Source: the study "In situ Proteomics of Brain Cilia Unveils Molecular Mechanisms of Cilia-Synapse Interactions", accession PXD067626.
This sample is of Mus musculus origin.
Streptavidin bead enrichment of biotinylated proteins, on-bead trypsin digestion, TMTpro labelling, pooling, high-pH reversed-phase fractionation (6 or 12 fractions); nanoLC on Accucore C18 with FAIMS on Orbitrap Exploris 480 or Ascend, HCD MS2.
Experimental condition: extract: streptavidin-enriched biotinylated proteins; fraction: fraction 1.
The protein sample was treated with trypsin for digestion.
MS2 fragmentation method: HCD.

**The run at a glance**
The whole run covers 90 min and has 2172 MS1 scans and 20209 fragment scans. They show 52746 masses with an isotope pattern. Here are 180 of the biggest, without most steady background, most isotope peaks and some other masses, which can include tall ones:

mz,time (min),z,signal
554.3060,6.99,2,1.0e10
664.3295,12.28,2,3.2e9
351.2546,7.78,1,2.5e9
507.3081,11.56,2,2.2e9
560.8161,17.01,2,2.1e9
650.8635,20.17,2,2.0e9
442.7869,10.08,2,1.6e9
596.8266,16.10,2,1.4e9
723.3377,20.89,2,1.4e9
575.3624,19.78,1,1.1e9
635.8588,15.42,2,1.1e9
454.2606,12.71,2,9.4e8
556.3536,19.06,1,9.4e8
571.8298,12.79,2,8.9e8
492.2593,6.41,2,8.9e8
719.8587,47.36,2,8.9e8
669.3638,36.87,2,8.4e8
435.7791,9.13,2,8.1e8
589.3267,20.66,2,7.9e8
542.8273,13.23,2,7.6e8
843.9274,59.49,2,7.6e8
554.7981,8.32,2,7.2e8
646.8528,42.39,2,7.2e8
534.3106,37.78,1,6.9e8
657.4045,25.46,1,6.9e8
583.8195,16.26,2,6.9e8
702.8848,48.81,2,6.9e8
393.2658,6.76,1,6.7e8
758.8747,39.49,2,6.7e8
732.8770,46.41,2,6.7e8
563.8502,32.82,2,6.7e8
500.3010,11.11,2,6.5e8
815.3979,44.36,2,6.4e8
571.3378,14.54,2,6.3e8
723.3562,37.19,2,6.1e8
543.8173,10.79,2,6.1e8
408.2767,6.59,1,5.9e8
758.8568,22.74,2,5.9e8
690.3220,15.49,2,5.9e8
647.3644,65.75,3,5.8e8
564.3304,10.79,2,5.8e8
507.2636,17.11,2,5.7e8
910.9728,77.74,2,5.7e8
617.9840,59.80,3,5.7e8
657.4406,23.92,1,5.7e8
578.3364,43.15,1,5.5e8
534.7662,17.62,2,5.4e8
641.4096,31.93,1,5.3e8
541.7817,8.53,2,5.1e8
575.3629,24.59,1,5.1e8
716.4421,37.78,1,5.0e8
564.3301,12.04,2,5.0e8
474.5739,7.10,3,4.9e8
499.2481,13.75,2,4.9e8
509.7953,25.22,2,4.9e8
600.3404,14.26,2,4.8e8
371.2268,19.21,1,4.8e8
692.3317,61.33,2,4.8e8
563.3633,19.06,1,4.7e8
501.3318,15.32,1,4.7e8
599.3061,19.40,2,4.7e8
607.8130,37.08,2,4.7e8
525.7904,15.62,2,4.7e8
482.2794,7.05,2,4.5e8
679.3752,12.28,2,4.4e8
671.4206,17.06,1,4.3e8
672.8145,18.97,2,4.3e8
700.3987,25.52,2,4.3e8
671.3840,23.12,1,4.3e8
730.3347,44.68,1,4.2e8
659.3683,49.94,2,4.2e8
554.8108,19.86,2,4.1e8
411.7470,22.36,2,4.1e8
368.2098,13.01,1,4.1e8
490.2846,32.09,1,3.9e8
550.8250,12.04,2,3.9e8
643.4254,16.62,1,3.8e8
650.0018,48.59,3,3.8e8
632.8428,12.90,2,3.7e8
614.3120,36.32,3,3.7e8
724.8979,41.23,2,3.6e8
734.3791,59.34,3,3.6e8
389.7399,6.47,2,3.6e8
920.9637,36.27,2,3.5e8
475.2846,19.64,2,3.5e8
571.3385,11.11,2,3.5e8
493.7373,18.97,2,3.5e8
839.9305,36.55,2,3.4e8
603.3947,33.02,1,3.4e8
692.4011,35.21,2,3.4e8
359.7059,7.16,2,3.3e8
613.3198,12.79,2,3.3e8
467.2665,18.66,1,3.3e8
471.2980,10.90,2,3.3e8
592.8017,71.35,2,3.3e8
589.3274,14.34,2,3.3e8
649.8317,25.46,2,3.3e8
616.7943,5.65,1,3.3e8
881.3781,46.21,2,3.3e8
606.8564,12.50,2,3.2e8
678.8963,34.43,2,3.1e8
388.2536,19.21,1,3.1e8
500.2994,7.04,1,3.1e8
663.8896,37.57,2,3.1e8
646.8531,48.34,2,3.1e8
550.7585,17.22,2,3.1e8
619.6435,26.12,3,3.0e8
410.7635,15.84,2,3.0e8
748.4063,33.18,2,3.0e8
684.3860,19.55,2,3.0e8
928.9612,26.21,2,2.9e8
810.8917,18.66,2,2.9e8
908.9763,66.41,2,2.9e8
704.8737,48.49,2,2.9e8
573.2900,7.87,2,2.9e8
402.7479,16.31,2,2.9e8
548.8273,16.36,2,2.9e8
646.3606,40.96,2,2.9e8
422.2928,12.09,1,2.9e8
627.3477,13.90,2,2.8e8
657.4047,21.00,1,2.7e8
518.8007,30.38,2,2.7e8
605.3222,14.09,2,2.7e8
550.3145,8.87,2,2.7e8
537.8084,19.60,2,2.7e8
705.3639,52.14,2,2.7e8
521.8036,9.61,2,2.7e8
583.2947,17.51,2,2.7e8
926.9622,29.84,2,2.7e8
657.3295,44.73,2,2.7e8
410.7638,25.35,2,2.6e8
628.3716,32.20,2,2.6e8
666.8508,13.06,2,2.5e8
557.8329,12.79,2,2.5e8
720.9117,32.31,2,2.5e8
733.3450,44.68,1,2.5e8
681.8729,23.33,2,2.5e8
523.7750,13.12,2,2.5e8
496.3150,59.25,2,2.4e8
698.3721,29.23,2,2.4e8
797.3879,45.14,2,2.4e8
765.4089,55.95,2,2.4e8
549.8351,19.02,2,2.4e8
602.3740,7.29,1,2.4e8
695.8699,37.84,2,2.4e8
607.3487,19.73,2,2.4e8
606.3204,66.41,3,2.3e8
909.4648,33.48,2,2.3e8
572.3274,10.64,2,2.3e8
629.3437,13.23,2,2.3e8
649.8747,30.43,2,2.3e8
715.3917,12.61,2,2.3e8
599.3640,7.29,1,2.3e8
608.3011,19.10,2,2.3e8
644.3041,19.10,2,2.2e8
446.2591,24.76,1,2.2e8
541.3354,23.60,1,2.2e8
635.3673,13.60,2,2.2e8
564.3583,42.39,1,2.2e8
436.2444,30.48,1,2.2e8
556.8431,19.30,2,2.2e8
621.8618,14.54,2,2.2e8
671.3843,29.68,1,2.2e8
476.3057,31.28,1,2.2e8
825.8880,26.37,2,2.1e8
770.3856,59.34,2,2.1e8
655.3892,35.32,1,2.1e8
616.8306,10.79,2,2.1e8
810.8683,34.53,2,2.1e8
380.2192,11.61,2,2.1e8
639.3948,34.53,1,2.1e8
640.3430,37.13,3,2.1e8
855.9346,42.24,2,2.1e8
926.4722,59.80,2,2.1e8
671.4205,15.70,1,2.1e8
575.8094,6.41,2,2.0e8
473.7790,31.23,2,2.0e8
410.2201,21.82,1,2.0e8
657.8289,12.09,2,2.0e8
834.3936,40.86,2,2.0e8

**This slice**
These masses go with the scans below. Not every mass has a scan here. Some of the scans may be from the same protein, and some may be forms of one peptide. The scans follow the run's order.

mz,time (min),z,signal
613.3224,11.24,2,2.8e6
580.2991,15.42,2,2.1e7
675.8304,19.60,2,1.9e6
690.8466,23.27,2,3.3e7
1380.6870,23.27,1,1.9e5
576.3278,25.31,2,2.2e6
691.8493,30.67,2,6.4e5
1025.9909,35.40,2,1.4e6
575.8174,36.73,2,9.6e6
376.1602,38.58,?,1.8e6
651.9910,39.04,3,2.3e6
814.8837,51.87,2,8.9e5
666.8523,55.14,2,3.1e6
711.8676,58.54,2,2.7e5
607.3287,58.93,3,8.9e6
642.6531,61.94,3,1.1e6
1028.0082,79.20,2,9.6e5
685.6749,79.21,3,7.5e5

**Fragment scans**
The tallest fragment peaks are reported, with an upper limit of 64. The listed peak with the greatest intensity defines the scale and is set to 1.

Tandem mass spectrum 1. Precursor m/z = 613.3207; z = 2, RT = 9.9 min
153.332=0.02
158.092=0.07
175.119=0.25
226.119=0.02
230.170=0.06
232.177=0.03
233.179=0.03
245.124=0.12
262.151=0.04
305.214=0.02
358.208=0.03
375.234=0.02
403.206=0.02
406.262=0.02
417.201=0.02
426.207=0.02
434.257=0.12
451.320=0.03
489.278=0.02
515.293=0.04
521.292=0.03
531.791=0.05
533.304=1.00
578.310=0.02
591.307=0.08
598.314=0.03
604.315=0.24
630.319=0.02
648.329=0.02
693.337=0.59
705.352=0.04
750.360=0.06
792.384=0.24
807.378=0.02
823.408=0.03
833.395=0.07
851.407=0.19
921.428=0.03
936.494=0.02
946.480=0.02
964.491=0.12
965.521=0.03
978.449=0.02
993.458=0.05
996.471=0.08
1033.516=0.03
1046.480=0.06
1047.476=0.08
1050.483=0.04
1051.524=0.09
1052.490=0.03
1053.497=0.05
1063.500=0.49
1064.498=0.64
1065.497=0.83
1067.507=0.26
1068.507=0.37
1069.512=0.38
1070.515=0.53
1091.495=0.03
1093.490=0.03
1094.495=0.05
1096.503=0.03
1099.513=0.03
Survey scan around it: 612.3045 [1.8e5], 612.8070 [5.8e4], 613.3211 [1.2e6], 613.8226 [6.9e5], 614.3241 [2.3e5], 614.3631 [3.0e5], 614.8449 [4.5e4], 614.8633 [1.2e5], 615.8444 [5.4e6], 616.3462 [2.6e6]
Ranked matches:
- [+304.2071]-ESGN[+0.9840]GTLSR [0.99]
Source protein: IQ motif and SEC7 domain-containing protein 1 (Iqsec1, Q8R0S2)
Fragment annotation:
y5: 533.30
b4: 693.34
y1: 175.12
p-H2O^2: 604.32
y8: 792.38
b6: 851.41
y2-NH3: 245.12
b7: 964.49
b1: 434.26
b8: 1051.52
b6-H2O: 833.40
y1-NH3: 158.09
b5: 750.36
y7: 705.35
y2: 262.15
y5-H2O: 515.29
b2: 521.29
b8-H2O: 1033.52
y3-NH3: 358.21
a6: 823.41
tag ion: 305.21
y3: 375.23
y6-H2O: 630.32
a1: 406.26
b3: 578.31
y6: 648.33
a7: 936.49
b7-H2O: 946.48

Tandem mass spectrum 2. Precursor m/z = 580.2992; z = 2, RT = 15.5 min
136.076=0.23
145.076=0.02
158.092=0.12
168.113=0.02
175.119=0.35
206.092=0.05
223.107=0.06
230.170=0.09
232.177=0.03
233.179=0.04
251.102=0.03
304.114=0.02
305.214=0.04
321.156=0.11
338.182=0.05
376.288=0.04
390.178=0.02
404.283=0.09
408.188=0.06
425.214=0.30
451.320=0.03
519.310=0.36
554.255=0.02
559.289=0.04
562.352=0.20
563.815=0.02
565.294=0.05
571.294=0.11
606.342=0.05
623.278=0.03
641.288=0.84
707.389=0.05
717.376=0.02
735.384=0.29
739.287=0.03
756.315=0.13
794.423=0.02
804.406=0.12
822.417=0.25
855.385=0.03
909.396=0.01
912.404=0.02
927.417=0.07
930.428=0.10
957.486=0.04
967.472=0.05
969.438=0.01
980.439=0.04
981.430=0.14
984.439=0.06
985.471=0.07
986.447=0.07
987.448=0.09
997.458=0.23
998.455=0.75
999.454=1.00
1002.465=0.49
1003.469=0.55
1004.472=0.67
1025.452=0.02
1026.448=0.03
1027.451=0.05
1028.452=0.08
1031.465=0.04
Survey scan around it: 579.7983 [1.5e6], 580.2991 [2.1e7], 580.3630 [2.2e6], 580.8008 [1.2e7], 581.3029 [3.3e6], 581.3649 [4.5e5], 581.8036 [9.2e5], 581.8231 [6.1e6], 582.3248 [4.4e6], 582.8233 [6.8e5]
Ranked matches:
- [+304.2071]-VDSESYR [0.99]
Source protein: Enolase-phosphatase E1 (Enoph1, Q8BGB7)
Fragment annotation:
y5: 641.29
b2: 519.31
y1: 175.12
y3: 425.21
b4: 735.38
b5: 822.42
Y immonium: 136.08
y6: 756.32
y1-NH3: 158.09
b5-H2O: 804.41
p-H2O^2: 571.29
y2-NH3: 321.16
b1: 404.28
b6: 985.47
y3-NH3: 408.19
internal-SY-CO: 223.11
b3: 606.34
y2: 338.18
a4: 707.39
b6-H2O: 967.47
a6: 957.49
tag ion: 305.21
a1: 376.29
y6-NH3: 739.29
internal-SY: 251.10
y5-H2O: 623.28
a5: 794.42
y4: 554.26
internal-SES: 304.11
b4-H2O: 717.38

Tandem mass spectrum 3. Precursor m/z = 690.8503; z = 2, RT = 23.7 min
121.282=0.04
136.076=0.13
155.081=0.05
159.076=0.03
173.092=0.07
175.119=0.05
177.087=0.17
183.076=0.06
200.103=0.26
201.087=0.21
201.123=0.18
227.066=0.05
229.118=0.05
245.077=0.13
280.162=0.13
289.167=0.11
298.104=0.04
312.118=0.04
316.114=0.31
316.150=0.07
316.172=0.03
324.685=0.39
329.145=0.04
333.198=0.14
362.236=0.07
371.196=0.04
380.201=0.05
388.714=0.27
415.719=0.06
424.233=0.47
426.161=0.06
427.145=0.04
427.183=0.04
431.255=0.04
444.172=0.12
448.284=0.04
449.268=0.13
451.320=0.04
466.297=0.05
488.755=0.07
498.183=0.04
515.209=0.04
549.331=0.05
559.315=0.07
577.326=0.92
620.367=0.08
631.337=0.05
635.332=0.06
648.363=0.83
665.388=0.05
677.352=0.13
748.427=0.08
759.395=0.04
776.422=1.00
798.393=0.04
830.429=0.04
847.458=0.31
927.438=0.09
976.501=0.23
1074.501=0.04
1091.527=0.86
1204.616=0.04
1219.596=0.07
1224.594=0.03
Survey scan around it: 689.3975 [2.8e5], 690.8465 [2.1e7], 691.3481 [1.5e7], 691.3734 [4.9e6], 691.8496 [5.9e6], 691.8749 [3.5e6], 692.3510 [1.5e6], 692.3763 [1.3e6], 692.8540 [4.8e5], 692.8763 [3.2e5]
Ranked matches:
- [+304.2071]-GSQAQAEDLSA [0.99]
Source protein: Talin-2 (Tln2, Q71LX4)
Fragment annotation:
b5: 776.42
b3: 577.33
b8: 1091.53
b4: 648.36
internal-AED: 316.11
b6: 847.46
internal-QA: 200.10
b7: 976.50
internal-AE: 201.09
internal-LS: 201.12
y2: 177.09
internal-ED: 245.08
b2: 449.27
internal-QAED: 444.17
a4: 620.37
a5: 748.43
internal-DLS: 316.15
b1: 362.24
internal-AE-CO: 173.09
b3-H2O: 559.32
internal-AE-H2O: 183.08
b4-NH3: 631.34
internal-ED-H2O: 227.07
a3: 549.33
internal-DL: 229.12
b6-NH3: 830.43
internal-AED-H2O: 298.10
b2-H2O: 431.26
b5-NH3: 759.40
internal-QAE: 329.15
b9: 1204.62
b8-NH3: 1074.50
y2-H2O: 159.08

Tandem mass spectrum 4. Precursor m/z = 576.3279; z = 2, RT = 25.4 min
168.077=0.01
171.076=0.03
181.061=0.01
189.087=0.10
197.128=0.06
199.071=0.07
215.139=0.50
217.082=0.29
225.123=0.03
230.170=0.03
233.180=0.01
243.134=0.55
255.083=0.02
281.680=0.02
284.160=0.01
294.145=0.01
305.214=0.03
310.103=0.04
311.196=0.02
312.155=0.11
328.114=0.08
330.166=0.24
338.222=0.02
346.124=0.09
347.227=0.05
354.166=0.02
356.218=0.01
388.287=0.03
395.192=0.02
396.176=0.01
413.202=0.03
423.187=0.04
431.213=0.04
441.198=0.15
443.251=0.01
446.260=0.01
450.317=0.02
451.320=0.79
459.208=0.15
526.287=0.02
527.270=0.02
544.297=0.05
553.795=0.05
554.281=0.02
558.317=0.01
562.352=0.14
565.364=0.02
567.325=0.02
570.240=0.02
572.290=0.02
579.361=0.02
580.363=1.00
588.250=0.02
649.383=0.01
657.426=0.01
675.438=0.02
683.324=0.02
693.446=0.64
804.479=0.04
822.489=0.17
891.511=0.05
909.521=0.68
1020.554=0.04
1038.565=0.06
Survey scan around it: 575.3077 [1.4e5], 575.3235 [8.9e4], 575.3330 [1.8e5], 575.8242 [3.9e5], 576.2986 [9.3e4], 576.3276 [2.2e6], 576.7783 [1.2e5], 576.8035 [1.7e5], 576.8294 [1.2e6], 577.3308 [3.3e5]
Ranked matches:
- IESELEK[+304.2071] [0.85]
- LESEIEK[+304.2071] [0.05]
- LESELEK[+304.2071] [0.05]
Source protein: IQ motif and SEC7 domain-containing protein 1 (Iqsec1, Q8R0S2) (or a close relative)
Fragment annotation under the best match:
y2: 580.36
y1: 451.32
y5: 909.52
y3: 693.45
b2: 243.13
a2: 215.14
internal-ES: 217.08
b3: 330.17
y4: 822.49
b4: 459.21
b4-H2O: 441.20
y2-H2O: 562.35
b3-H2O: 312.16
internal-ES-CO: 189.09
internal-ESE: 346.12
internal-ESE-H2O: 328.11
internal-ES-H2O: 199.07
y6: 1038.57
a5: 544.30
y5-H2O: 891.51
a4: 431.21
y6-H2O: 1020.55
y4-H2O: 804.48
tag ion: 305.21
b2-H2O: 225.12
y3-H2O: 675.44
p-H2O^2: 567.33
b5: 572.29
b5-H2O: 554.28
b6-H2O: 683.32
y5-H2O^2: 446.26

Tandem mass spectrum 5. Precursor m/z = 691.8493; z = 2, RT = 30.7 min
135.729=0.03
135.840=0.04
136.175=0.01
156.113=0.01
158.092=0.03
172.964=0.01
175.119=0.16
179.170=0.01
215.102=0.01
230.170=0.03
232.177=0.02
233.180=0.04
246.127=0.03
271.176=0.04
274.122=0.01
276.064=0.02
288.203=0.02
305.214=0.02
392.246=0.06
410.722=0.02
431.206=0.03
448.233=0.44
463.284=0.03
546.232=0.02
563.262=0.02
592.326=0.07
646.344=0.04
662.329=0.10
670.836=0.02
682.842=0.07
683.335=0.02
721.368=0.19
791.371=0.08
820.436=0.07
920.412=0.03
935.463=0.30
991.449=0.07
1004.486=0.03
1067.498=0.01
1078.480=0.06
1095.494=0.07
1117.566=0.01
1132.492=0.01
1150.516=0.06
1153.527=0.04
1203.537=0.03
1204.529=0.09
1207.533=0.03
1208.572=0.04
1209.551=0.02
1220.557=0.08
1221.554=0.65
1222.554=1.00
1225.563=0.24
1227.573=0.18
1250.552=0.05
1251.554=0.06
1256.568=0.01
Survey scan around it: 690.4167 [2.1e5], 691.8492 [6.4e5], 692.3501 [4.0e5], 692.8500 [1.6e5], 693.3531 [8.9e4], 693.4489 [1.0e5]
Ranked matches:
- [+304.2071]-SAEEVDC[+57.0215]LR [0.99]
Source protein: A kinase anchor protein 11 (Akap11, E9Q777)
Fragment annotation:
y3: 448.23
b6: 935.46
b4: 721.37
y1: 175.12
y5: 662.33
y6: 791.37
b3: 592.33
b5: 820.44
b7: 1095.49
p-H2O^2: 682.84
y8: 991.45
b1: 392.25
y2-NH3: 271.18
b8: 1208.57
y3-NH3: 431.21
y1-NH3: 158.09
b2: 463.28
y7: 920.41
p-NH3^2: 683.34
y4-NH3: 546.23
y2: 288.20
tag ion: 305.21
y4: 563.26
a7: 1067.50

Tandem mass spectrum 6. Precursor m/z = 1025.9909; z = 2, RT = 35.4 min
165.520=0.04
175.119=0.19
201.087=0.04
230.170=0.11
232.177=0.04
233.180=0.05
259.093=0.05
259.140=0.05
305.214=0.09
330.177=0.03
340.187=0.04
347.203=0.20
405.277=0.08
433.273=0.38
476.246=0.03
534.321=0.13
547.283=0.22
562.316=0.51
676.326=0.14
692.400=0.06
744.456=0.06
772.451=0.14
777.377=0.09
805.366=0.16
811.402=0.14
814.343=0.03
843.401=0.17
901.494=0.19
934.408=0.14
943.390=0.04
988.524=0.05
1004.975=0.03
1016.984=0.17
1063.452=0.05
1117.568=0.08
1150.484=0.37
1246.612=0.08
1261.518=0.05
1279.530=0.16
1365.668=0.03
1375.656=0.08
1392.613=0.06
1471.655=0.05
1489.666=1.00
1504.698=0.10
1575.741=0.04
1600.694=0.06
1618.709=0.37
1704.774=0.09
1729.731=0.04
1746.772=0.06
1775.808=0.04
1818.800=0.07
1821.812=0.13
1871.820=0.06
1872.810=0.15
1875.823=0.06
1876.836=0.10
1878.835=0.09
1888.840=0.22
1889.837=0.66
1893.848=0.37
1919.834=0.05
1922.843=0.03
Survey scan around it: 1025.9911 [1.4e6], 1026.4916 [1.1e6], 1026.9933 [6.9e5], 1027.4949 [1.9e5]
Ranked matches:
- [+304.2071]-QEPIESEEEEAEATR [0.99]
Source protein: Histone deacetylase 4 (Hdac4, Q6NZM9)
Fragment annotation:
y13: 1489.67
b2: 562.32
b1: 433.27
y14: 1618.71
y10: 1150.48
y5: 547.28
y3: 347.20
y1: 175.12
b5: 901.49
p-H2O^2: 1016.98
y7: 805.37
y11: 1279.53
y6: 676.33
y8: 934.41
b4: 772.45
a2: 534.32
b10: 1504.70
tag ion: 305.21
b12: 1704.77
b8: 1246.61
a1: 405.28
b9: 1375.66
b7: 1117.57
a4: 744.46
y12: 1392.61
y14-H2O: 1600.69
y9: 1063.45
b6: 988.52
y2-NH3: 259.14
y13-H2O: 1471.66
internal-EE: 259.09
y11-H2O: 1261.52
b11: 1575.74
internal-EPI: 340.19
b13: 1775.81
internal-EA: 201.09
y3-NH3: 330.18
y4: 476.25

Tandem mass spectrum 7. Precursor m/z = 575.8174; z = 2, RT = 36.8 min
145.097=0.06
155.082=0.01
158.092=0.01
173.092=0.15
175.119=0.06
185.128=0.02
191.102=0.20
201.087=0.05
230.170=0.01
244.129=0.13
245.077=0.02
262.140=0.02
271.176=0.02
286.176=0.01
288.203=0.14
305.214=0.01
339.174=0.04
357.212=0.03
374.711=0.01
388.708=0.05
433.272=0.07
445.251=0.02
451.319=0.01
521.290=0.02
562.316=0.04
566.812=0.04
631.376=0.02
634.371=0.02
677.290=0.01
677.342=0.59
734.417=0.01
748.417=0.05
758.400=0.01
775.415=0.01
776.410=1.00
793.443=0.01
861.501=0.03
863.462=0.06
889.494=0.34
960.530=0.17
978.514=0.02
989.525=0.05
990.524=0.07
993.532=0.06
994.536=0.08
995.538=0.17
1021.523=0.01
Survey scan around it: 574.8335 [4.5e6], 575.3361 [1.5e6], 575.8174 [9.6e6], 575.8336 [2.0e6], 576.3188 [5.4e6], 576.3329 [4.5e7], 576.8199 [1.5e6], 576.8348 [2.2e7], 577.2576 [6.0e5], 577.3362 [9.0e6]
Ranked matches:
- [+304.2071]-QEDVIATA [0.99]
Source protein: Talin-2 (Tln2, Q71LX4) (or a close relative)
Fragment annotation:
b4: 776.41
b3: 677.34
b5: 889.49
y2: 191.10
b6: 960.53
y2-H2O: 173.09
y3-H2O: 244.13
b1: 433.27
a4: 748.42
b2: 562.32
p-H2O^2: 566.81
a5: 861.50
y4-H2O: 357.21
internal-IA: 185.13
y3: 262.14
internal-ED: 245.08
internal-IAT: 286.18
b4-H2O: 758.40
tag ion: 305.21

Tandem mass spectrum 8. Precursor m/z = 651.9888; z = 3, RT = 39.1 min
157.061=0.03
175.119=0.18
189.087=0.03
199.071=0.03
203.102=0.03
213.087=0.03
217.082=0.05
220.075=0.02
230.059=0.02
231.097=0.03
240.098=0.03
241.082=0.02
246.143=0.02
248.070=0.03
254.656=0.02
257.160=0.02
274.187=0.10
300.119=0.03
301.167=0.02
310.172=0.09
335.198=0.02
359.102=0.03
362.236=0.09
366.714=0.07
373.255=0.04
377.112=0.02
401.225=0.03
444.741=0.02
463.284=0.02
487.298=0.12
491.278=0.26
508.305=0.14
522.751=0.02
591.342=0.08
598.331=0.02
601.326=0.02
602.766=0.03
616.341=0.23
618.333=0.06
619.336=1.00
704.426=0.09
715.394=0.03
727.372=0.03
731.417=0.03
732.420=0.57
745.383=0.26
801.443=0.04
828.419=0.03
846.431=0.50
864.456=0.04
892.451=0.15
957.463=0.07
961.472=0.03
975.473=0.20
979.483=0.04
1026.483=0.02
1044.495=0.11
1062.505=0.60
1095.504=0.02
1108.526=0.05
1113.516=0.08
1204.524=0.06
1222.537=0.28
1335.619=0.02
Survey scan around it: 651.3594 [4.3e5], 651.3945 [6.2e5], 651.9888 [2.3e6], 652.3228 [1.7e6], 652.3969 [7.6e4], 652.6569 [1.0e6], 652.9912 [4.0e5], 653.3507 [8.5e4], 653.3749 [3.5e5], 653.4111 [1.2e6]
Ranked matches:
- [+304.2071]-GEQLC[+57.0215]SETEENVVR [0.99]
Source protein: Ribonucleoside-diphosphate reductase subunit M2 B (Rrm2b, Q6PEE3)
Fragment annotation:
b3: 619.34
y9: 1062.51
b4: 732.42
y7: 846.43
y10: 1222.54
b2: 491.28
y6: 745.38
y5: 616.34
y8: 975.47
y1: 175.12
b5: 892.45
y4: 487.30
y9-H2O: 1044.50
y2: 274.19
b1: 362.24
a4: 704.43
a3: 591.34
y8-H2O: 957.46
y10-H2O: 1204.52
b7: 1108.53
internal-SE: 217.08
a5: 864.46
b6: 979.48
y3: 373.26
b4-NH3: 715.39
internal-ET: 231.10
internal-C[+57.0215]SE-H2O: 359.10
internal-SE-CO: 189.09
y10-H2O^2: 602.77
internal-ET-H2O: 213.09
b6-H2O: 961.47
y6-H2O: 727.37
internal-SE-H2O: 199.07
y7-H2O: 828.42
internal-ET-CO: 203.10
internal-C[+57.0215]S: 248.07
a2: 463.28
y11: 1335.62
internal-C[+57.0215]S-CO: 220.08
b3-H2O: 601.33
internal-C[+57.0215]SE: 377.11
y2-NH3: 257.16
y9-H2O^2: 522.75
y5-H2O: 598.33
internal-C[+57.0215]S-H2O: 230.06

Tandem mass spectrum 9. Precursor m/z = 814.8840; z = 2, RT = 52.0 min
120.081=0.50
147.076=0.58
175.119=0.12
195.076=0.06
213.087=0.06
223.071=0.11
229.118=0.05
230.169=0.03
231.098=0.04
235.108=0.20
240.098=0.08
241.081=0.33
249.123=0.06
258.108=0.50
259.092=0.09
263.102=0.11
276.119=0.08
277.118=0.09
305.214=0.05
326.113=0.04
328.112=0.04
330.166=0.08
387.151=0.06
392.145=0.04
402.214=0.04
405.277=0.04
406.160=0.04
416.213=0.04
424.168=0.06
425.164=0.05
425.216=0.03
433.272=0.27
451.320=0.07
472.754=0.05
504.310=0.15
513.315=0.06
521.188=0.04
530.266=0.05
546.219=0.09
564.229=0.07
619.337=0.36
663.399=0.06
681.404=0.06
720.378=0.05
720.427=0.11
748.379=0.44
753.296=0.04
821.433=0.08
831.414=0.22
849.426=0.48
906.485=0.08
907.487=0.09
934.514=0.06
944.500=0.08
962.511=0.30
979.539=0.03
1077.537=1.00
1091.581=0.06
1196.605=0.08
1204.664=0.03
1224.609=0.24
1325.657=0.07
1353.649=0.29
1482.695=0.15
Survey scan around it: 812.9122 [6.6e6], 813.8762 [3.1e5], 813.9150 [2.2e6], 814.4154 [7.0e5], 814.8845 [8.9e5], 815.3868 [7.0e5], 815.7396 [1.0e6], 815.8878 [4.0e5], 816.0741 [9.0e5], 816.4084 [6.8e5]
Ranked matches:
- [+304.2071]-QADETLDFEEQ [0.99]
Source protein: Talin-2 (Tln2, Q71LX4)
Fragment annotation:
b7: 1077.54
y1: 147.08
y2-H2O: 258.11
F immonium: 120.08
b5: 849.43
b4: 748.38
b3: 619.34
b6: 962.51
b9: 1353.65
b1: 433.27
b8: 1224.61
b5-H2O: 831.41
internal-DF-CO: 235.11
b2: 504.31
b10: 1482.70
internal-DF: 263.10
internal-FE: 277.12
y2-NH3: 259.09
a5: 821.43
y2: 276.12
b6-H2O: 944.50
a8: 1196.61
internal-TLD: 330.17
a9: 1325.66
internal-FE-CO: 249.12
internal-ET-H2O: 213.09
y3-H2O: 387.15
a6: 934.51
tag ion: 305.21
internal-LD: 229.12
internal-DFEE: 521.19
internal-FEE: 406.16
internal-DFE: 392.15
a1: 405.28
internal-ET: 231.10

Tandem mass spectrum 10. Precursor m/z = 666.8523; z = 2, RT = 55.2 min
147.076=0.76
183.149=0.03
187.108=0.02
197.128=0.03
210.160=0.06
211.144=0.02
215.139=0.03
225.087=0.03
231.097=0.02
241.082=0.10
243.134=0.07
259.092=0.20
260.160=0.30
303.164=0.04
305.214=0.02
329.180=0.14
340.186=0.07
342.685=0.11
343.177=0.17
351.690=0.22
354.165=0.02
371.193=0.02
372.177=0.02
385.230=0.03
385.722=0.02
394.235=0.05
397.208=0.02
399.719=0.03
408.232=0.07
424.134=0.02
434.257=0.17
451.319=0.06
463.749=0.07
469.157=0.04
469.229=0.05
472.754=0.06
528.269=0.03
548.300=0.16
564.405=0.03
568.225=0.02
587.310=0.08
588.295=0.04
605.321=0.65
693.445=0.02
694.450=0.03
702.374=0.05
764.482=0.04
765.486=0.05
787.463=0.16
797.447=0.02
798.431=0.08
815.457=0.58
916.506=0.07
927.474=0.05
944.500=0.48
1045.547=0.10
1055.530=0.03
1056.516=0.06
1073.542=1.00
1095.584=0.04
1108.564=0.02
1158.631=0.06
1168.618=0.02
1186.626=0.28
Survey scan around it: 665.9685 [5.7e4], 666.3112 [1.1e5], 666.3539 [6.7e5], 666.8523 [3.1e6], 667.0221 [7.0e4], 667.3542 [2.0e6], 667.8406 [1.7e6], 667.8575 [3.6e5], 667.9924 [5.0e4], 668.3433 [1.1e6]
Ranked matches:
- [+304.2071]-ENGPLEELQ [0.99]
Source protein: Mitoguardin 2 (Miga2, Q8BK03)
Fragment annotation:
b7: 1073.54
y1: 147.08
b3: 605.32
b5: 815.46
b6: 944.50
y2: 260.16
b8: 1186.63
internal-EE: 259.09
b1: 434.26
a5: 787.46
b2: 548.30
a7: 1045.55
internal-EE-H2O: 241.08
b5-NH3: 798.43
b3-H2O: 587.31
y2-NH3: 243.13
a6: 916.51
internal-PLE: 340.19
a8: 1158.63
b7-NH3: 1056.52
b4: 702.37
internal-PLEE: 469.23
b6-NH3: 927.47
b3-NH3: 588.30
internal-PL-CO: 183.15
b7-H2O: 1055.53
y3-H2O: 371.19
b5-H2O: 797.45
tag ion: 305.21
y3-NH3: 372.18
internal-EE-CO: 231.10
b8-H2O: 1168.62
internal-GPLE: 397.21
internal-PL: 211.14

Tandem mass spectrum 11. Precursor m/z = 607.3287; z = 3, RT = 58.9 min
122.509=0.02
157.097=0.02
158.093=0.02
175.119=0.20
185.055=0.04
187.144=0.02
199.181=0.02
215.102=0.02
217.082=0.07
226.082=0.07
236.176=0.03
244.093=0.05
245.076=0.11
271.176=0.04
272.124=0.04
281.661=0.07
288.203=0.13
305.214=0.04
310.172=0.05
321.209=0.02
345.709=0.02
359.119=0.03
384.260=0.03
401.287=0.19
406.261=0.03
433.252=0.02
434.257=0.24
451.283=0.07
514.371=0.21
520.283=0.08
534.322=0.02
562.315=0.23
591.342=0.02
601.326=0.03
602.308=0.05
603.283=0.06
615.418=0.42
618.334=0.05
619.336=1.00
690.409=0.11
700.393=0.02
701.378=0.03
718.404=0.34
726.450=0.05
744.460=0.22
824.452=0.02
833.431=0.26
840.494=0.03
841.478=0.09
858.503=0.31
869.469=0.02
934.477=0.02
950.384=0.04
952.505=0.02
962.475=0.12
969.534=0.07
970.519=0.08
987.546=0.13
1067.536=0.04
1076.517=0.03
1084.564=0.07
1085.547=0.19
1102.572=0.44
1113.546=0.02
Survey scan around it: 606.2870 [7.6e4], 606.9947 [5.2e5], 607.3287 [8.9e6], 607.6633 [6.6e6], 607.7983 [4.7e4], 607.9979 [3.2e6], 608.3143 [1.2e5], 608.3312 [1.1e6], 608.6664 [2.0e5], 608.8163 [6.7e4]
Ranked matches:
- [+304.2071]-EQGVDENETLLLR [0.99]
Source protein: Talin-2 (Tln2, Q71LX4)
Fragment annotation:
b3: 619.34
y9: 1102.57
y5: 615.42
b4: 718.40
y7: 858.50
b5: 833.43
b1: 434.26
b2: 562.32
y6: 744.46
y4: 514.37
y1: 175.12
y9-NH3: 1085.55
y3: 401.29
y2: 288.20
y8: 987.55
b6: 962.48
a4: 690.41
internal-DE: 245.08
y7-NH3: 841.48
y8-NH3: 970.52
internal-DE-CO: 217.08
y8-H2O: 969.53
y9-H2O: 1084.56
internal-EN-H2O: 226.08
y6-H2O: 726.45
b3-NH3: 602.31
internal-EN: 244.09
y2-NH3: 271.18
internal-GVD: 272.12
tag ion: 305.21
b7: 1076.52
internal-DEN: 359.12
y3-NH3: 384.26
y7-H2O: 840.49
y10^2: 601.33
b4-NH3: 701.38
a1: 406.26
internal-GV: 157.10
internal-VD: 215.10
a3: 591.34
b4-H2O: 700.39
a2: 534.32
y1-NH3: 158.09
a6: 934.48

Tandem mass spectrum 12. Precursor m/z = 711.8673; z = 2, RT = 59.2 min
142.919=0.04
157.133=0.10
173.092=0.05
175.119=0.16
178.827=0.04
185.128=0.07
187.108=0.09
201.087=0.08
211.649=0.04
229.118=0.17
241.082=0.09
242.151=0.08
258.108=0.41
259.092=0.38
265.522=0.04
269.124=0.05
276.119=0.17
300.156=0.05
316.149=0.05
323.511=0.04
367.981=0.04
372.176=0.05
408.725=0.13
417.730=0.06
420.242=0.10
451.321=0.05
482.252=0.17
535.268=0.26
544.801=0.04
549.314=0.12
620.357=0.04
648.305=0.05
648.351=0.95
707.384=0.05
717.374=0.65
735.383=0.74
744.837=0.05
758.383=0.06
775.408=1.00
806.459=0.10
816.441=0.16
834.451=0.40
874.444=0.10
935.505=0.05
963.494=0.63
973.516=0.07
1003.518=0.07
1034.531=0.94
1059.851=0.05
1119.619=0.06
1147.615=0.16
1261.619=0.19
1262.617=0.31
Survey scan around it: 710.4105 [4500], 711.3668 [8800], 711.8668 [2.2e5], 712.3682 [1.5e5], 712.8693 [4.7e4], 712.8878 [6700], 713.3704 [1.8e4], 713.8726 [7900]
Ranked matches:
- [+304.2071]-DDISVEALQE [0.99]
Source protein: Talin-2 (Tln2, Q71LX4)
Fragment annotation:
b3: 648.35
b7: 1034.53
b4: 735.38
b4-H2O: 717.37
b6: 963.49
y2-H2O: 258.11
b5: 834.45
y2-NH3: 259.09
b2: 535.27
y2: 276.12
internal-DI: 229.12
b8: 1147.62
b5-H2O: 816.44
a5: 806.46
b1: 420.24
internal-AL-CO: 157.13
internal-SV: 187.11
internal-LQ: 242.15
internal-EA: 201.09
internal-AL: 185.13
a8: 1119.62
a6: 935.51
internal-VEA: 300.16
internal-DIS: 316.15
y3-NH3: 372.18
a4: 707.38
internal-EA-CO: 173.09
a3: 620.36

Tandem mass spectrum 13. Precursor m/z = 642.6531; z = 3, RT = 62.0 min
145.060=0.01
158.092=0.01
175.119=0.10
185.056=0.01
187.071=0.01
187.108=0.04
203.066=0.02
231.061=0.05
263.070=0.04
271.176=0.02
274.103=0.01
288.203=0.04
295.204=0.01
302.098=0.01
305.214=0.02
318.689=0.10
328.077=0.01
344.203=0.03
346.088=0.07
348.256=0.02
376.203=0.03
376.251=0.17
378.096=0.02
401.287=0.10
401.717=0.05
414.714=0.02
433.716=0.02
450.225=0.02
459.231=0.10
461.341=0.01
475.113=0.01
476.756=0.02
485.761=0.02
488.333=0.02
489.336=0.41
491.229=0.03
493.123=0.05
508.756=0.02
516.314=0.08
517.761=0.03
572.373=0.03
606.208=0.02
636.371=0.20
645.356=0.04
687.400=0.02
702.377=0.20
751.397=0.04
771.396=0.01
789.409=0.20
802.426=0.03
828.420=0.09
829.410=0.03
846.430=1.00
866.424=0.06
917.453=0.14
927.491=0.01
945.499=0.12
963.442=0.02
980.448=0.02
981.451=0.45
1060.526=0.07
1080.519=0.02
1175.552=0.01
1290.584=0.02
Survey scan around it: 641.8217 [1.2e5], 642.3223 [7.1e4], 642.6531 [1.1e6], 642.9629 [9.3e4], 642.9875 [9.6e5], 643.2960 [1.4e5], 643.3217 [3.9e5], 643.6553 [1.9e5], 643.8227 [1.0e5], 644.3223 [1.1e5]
Ranked matches:
- [+304.2071]-ALM[+15.9949]DDDVGSGEDLLR [0.99]
Source protein: Talin-2 (Tln2, Q71LX4)
Fragment annotation:
y8: 846.43
b6: 981.45
b2: 489.34
y6: 702.38
b3: 636.37
y7: 789.41
b1: 376.25
b6-CH4SO: 917.45
y9: 945.50
y3: 401.29
y1: 175.12
y8-H2O: 828.42
y4: 516.31
internal-DDD: 346.09
y10: 1060.53
b5: 866.42
internal-DD: 231.06
internal-M[+15.9949]DDD: 493.12
b4: 751.40
y5: 645.36
y2: 288.20
internal-M[+15.9949]D: 263.07
y8-NH3: 829.41
b3-CH4SO: 572.37
b5-CH4SO: 802.43
internal-M[+15.9949]DD: 378.10
b4-CH4SO: 687.40
y12: 1290.58
b6-H2O: 963.44
internal-DD-CO: 203.07
b7: 1080.52
y2-NH3: 271.18
y8-H2O^2: 414.71
tag ion: 305.21
a1: 348.26
a2: 461.34
internal-GS: 145.06
y9-H2O: 927.49
y11: 1175.55
internal-GED: 302.10
y7-H2O: 771.40
internal-GE: 187.07
internal-SGE: 274.10
y1-NH3: 158.09

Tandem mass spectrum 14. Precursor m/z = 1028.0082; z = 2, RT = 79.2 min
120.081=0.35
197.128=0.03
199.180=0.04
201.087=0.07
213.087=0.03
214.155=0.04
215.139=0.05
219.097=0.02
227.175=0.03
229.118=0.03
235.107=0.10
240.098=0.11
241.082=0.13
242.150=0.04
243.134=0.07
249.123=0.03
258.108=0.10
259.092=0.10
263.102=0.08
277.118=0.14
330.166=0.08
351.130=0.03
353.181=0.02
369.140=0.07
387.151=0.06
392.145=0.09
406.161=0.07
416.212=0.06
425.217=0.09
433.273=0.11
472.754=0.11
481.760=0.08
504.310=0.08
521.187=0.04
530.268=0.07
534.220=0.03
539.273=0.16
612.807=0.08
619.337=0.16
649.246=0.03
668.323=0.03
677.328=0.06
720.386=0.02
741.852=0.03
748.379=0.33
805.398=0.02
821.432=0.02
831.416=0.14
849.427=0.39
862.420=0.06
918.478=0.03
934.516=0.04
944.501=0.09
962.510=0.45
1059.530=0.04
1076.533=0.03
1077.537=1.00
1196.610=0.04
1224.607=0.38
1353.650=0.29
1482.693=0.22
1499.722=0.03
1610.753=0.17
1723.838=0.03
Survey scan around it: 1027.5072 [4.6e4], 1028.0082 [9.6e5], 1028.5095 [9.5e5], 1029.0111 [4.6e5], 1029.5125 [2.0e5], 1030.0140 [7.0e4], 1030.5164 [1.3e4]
Relative to scan 9, this peptide measures about 426.25 Da heavier. Shared peaks include that scan's b3, b4, b5, b6, b7, b8, b9 and b10.
Ranked matches:
- [+304.2071]-QADETLDFEEQILEA [0.99]
Source protein: Talin-2 (Tln2, Q71LX4)
Fragment annotation:
b7: 1077.54
b6: 962.51
b5: 849.43
b8: 1224.61
F immonium: 120.08
b4: 748.38
b9: 1353.65
b10: 1482.69
b11: 1610.75
b3: 619.34
internal-FE: 277.12
y7: 831.42
internal-EE-H2O: 241.08
b1: 433.27
internal-EQ-H2O: 240.10
internal-DF-CO: 235.11
internal-EQ: 258.11
internal-EE: 259.09
internal-DFE: 392.15
b6-H2O: 944.50
internal-TLD: 330.17
b2: 504.31
internal-DF: 263.10
internal-LE: 243.13
internal-EEQ-H2O: 369.14
y2-H2O: 201.09
internal-FEE: 406.16
internal-EEQ: 387.15
internal-TL: 215.14
internal-DFEE: 521.19
internal-QI: 242.15
a6: 934.52
internal-IL-CO: 199.18
internal-QI-CO: 214.16
b7-H2O: 1059.53
a8: 1196.61
internal-LD: 229.12
internal-FEEQ: 534.22
internal-FE-CO: 249.12
internal-IL: 227.18
b12: 1723.84
internal-TL-H2O: 197.13
y2: 219.10
a5: 821.43
a4: 720.39

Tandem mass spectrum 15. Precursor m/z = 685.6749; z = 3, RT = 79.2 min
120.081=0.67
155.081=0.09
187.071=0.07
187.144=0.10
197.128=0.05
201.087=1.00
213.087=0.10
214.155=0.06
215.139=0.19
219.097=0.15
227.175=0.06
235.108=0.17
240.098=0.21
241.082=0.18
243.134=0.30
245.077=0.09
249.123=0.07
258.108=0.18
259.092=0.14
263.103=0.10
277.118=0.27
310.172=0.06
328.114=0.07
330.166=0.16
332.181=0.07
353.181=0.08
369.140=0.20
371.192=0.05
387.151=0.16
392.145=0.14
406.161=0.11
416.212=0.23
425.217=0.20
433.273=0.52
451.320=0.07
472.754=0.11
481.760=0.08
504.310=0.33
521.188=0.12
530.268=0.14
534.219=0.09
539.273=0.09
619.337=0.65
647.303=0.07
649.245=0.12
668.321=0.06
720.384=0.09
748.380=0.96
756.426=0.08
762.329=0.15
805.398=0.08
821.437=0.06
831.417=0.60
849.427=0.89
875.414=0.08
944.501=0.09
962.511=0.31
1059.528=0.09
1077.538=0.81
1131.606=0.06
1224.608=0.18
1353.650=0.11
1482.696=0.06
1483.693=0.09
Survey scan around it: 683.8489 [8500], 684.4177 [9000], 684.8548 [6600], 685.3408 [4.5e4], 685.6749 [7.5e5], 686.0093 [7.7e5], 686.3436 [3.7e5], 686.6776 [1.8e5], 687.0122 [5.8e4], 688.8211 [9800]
Same neutral mass as scan 14, in a different charge state and at about the same time. Shared peaks include that scan's b5, b6, b7, b8, b9, b10, y2 and y7.
Ranked matches:
- [+304.2071]-QADETLDFEEQILEA [0.99]
Source protein: Talin-2 (Tln2, Q71LX4)
Fragment annotation:
y2-H2O: 201.09
b4: 748.38
b5: 849.43
b7: 1077.54
F immonium: 120.08
b3: 619.34
y7: 831.42
b1: 433.27
b2: 504.31
b6: 962.51
internal-LE: 243.13
internal-FE: 277.12
internal-EQ-H2O: 240.10
internal-EEQ-H2O: 369.14
internal-TL: 215.14
internal-EE-H2O: 241.08
b8: 1224.61
internal-EQ: 258.11
internal-DF-CO: 235.11
internal-TLD: 330.17
internal-EEQ: 387.15
y2: 219.10
internal-EE: 259.09
internal-DFE: 392.15
internal-DFEE: 521.19
internal-FEE: 406.16
b9: 1353.65
internal-DF: 263.10
internal-TL-CO: 187.14
internal-DE: 245.08
a4: 720.38
b7-H2O: 1059.53
internal-FEEQ: 534.22
b6-H2O: 944.50
b10 M+1: 1483.69
internal-EQI-H2O: 353.18
internal-FE-CO: 249.12
y3: 332.18
internal-AD: 187.07
b10: 1482.70
a5: 821.44
internal-IL: 227.18
internal-EQI: 371.19
internal-TL-H2O: 197.13

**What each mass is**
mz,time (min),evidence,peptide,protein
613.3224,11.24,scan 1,[+304.2071]-ESGN[+0.9840]GTLSR,Iqsec1
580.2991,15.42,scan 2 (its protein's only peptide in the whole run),[+304.2071]-VDSESYR,Enoph1 (rests on one peptide)
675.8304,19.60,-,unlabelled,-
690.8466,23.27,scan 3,[+304.2071]-GSQAQAEDLSA,Tln2
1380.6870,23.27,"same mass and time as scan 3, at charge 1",[+304.2071]-GSQAQAEDLSA,Tln2
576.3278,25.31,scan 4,IESELEK[+304.2071],Iqsec1 (or a close relative)
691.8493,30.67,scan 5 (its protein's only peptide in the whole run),[+304.2071]-SAEEVDC[+57.0215]LR,Akap11 (rests on one peptide)
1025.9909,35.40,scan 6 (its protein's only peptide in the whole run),[+304.2071]-QEPIESEEEEAEATR,Hdac4 (rests on one peptide)
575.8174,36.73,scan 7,[+304.2071]-QEDVIATA,Tln2 (or a close relative)
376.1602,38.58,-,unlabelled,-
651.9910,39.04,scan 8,[+304.2071]-GEQLC[+57.0215]SETEENVVR,Rrm2b
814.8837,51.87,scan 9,[+304.2071]-QADETLDFEEQ,Tln2
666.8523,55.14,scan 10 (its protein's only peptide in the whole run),[+304.2071]-ENGPLEELQ,Miga2 (rests on one peptide)
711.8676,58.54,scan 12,[+304.2071]-DDISVEALQE,Tln2
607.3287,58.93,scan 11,[+304.2071]-EQGVDENETLLLR,Tln2
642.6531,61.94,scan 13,[+304.2071]-ALM[+15.9949]DDDVGSGEDLLR,Tln2
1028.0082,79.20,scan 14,[+304.2071]-QADETLDFEEQILEA,Tln2
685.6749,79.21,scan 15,[+304.2071]-QADETLDFEEQILEA,Tln2

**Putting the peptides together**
- Scans 1 and 4: 2 peptides of IQ motif and SEC7 domain-containing protein 1 (Iqsec1, Q8R0S2). These scans cover residues 870-876 and 894-902 of its 961 residues. 1 of the peptides could also come from a close relative.
- Scans 3, 7, 9, 11, 12, 13, 14 and 15: 7 peptides of Talin-2 (Tln2, Q71LX4). These scans cover residues 184-196, 600-614, 975-985, 1694-1703, 2110-2117 and 2246-2260 of its 2375 residues. 1 of the peptides could also come from a close relative.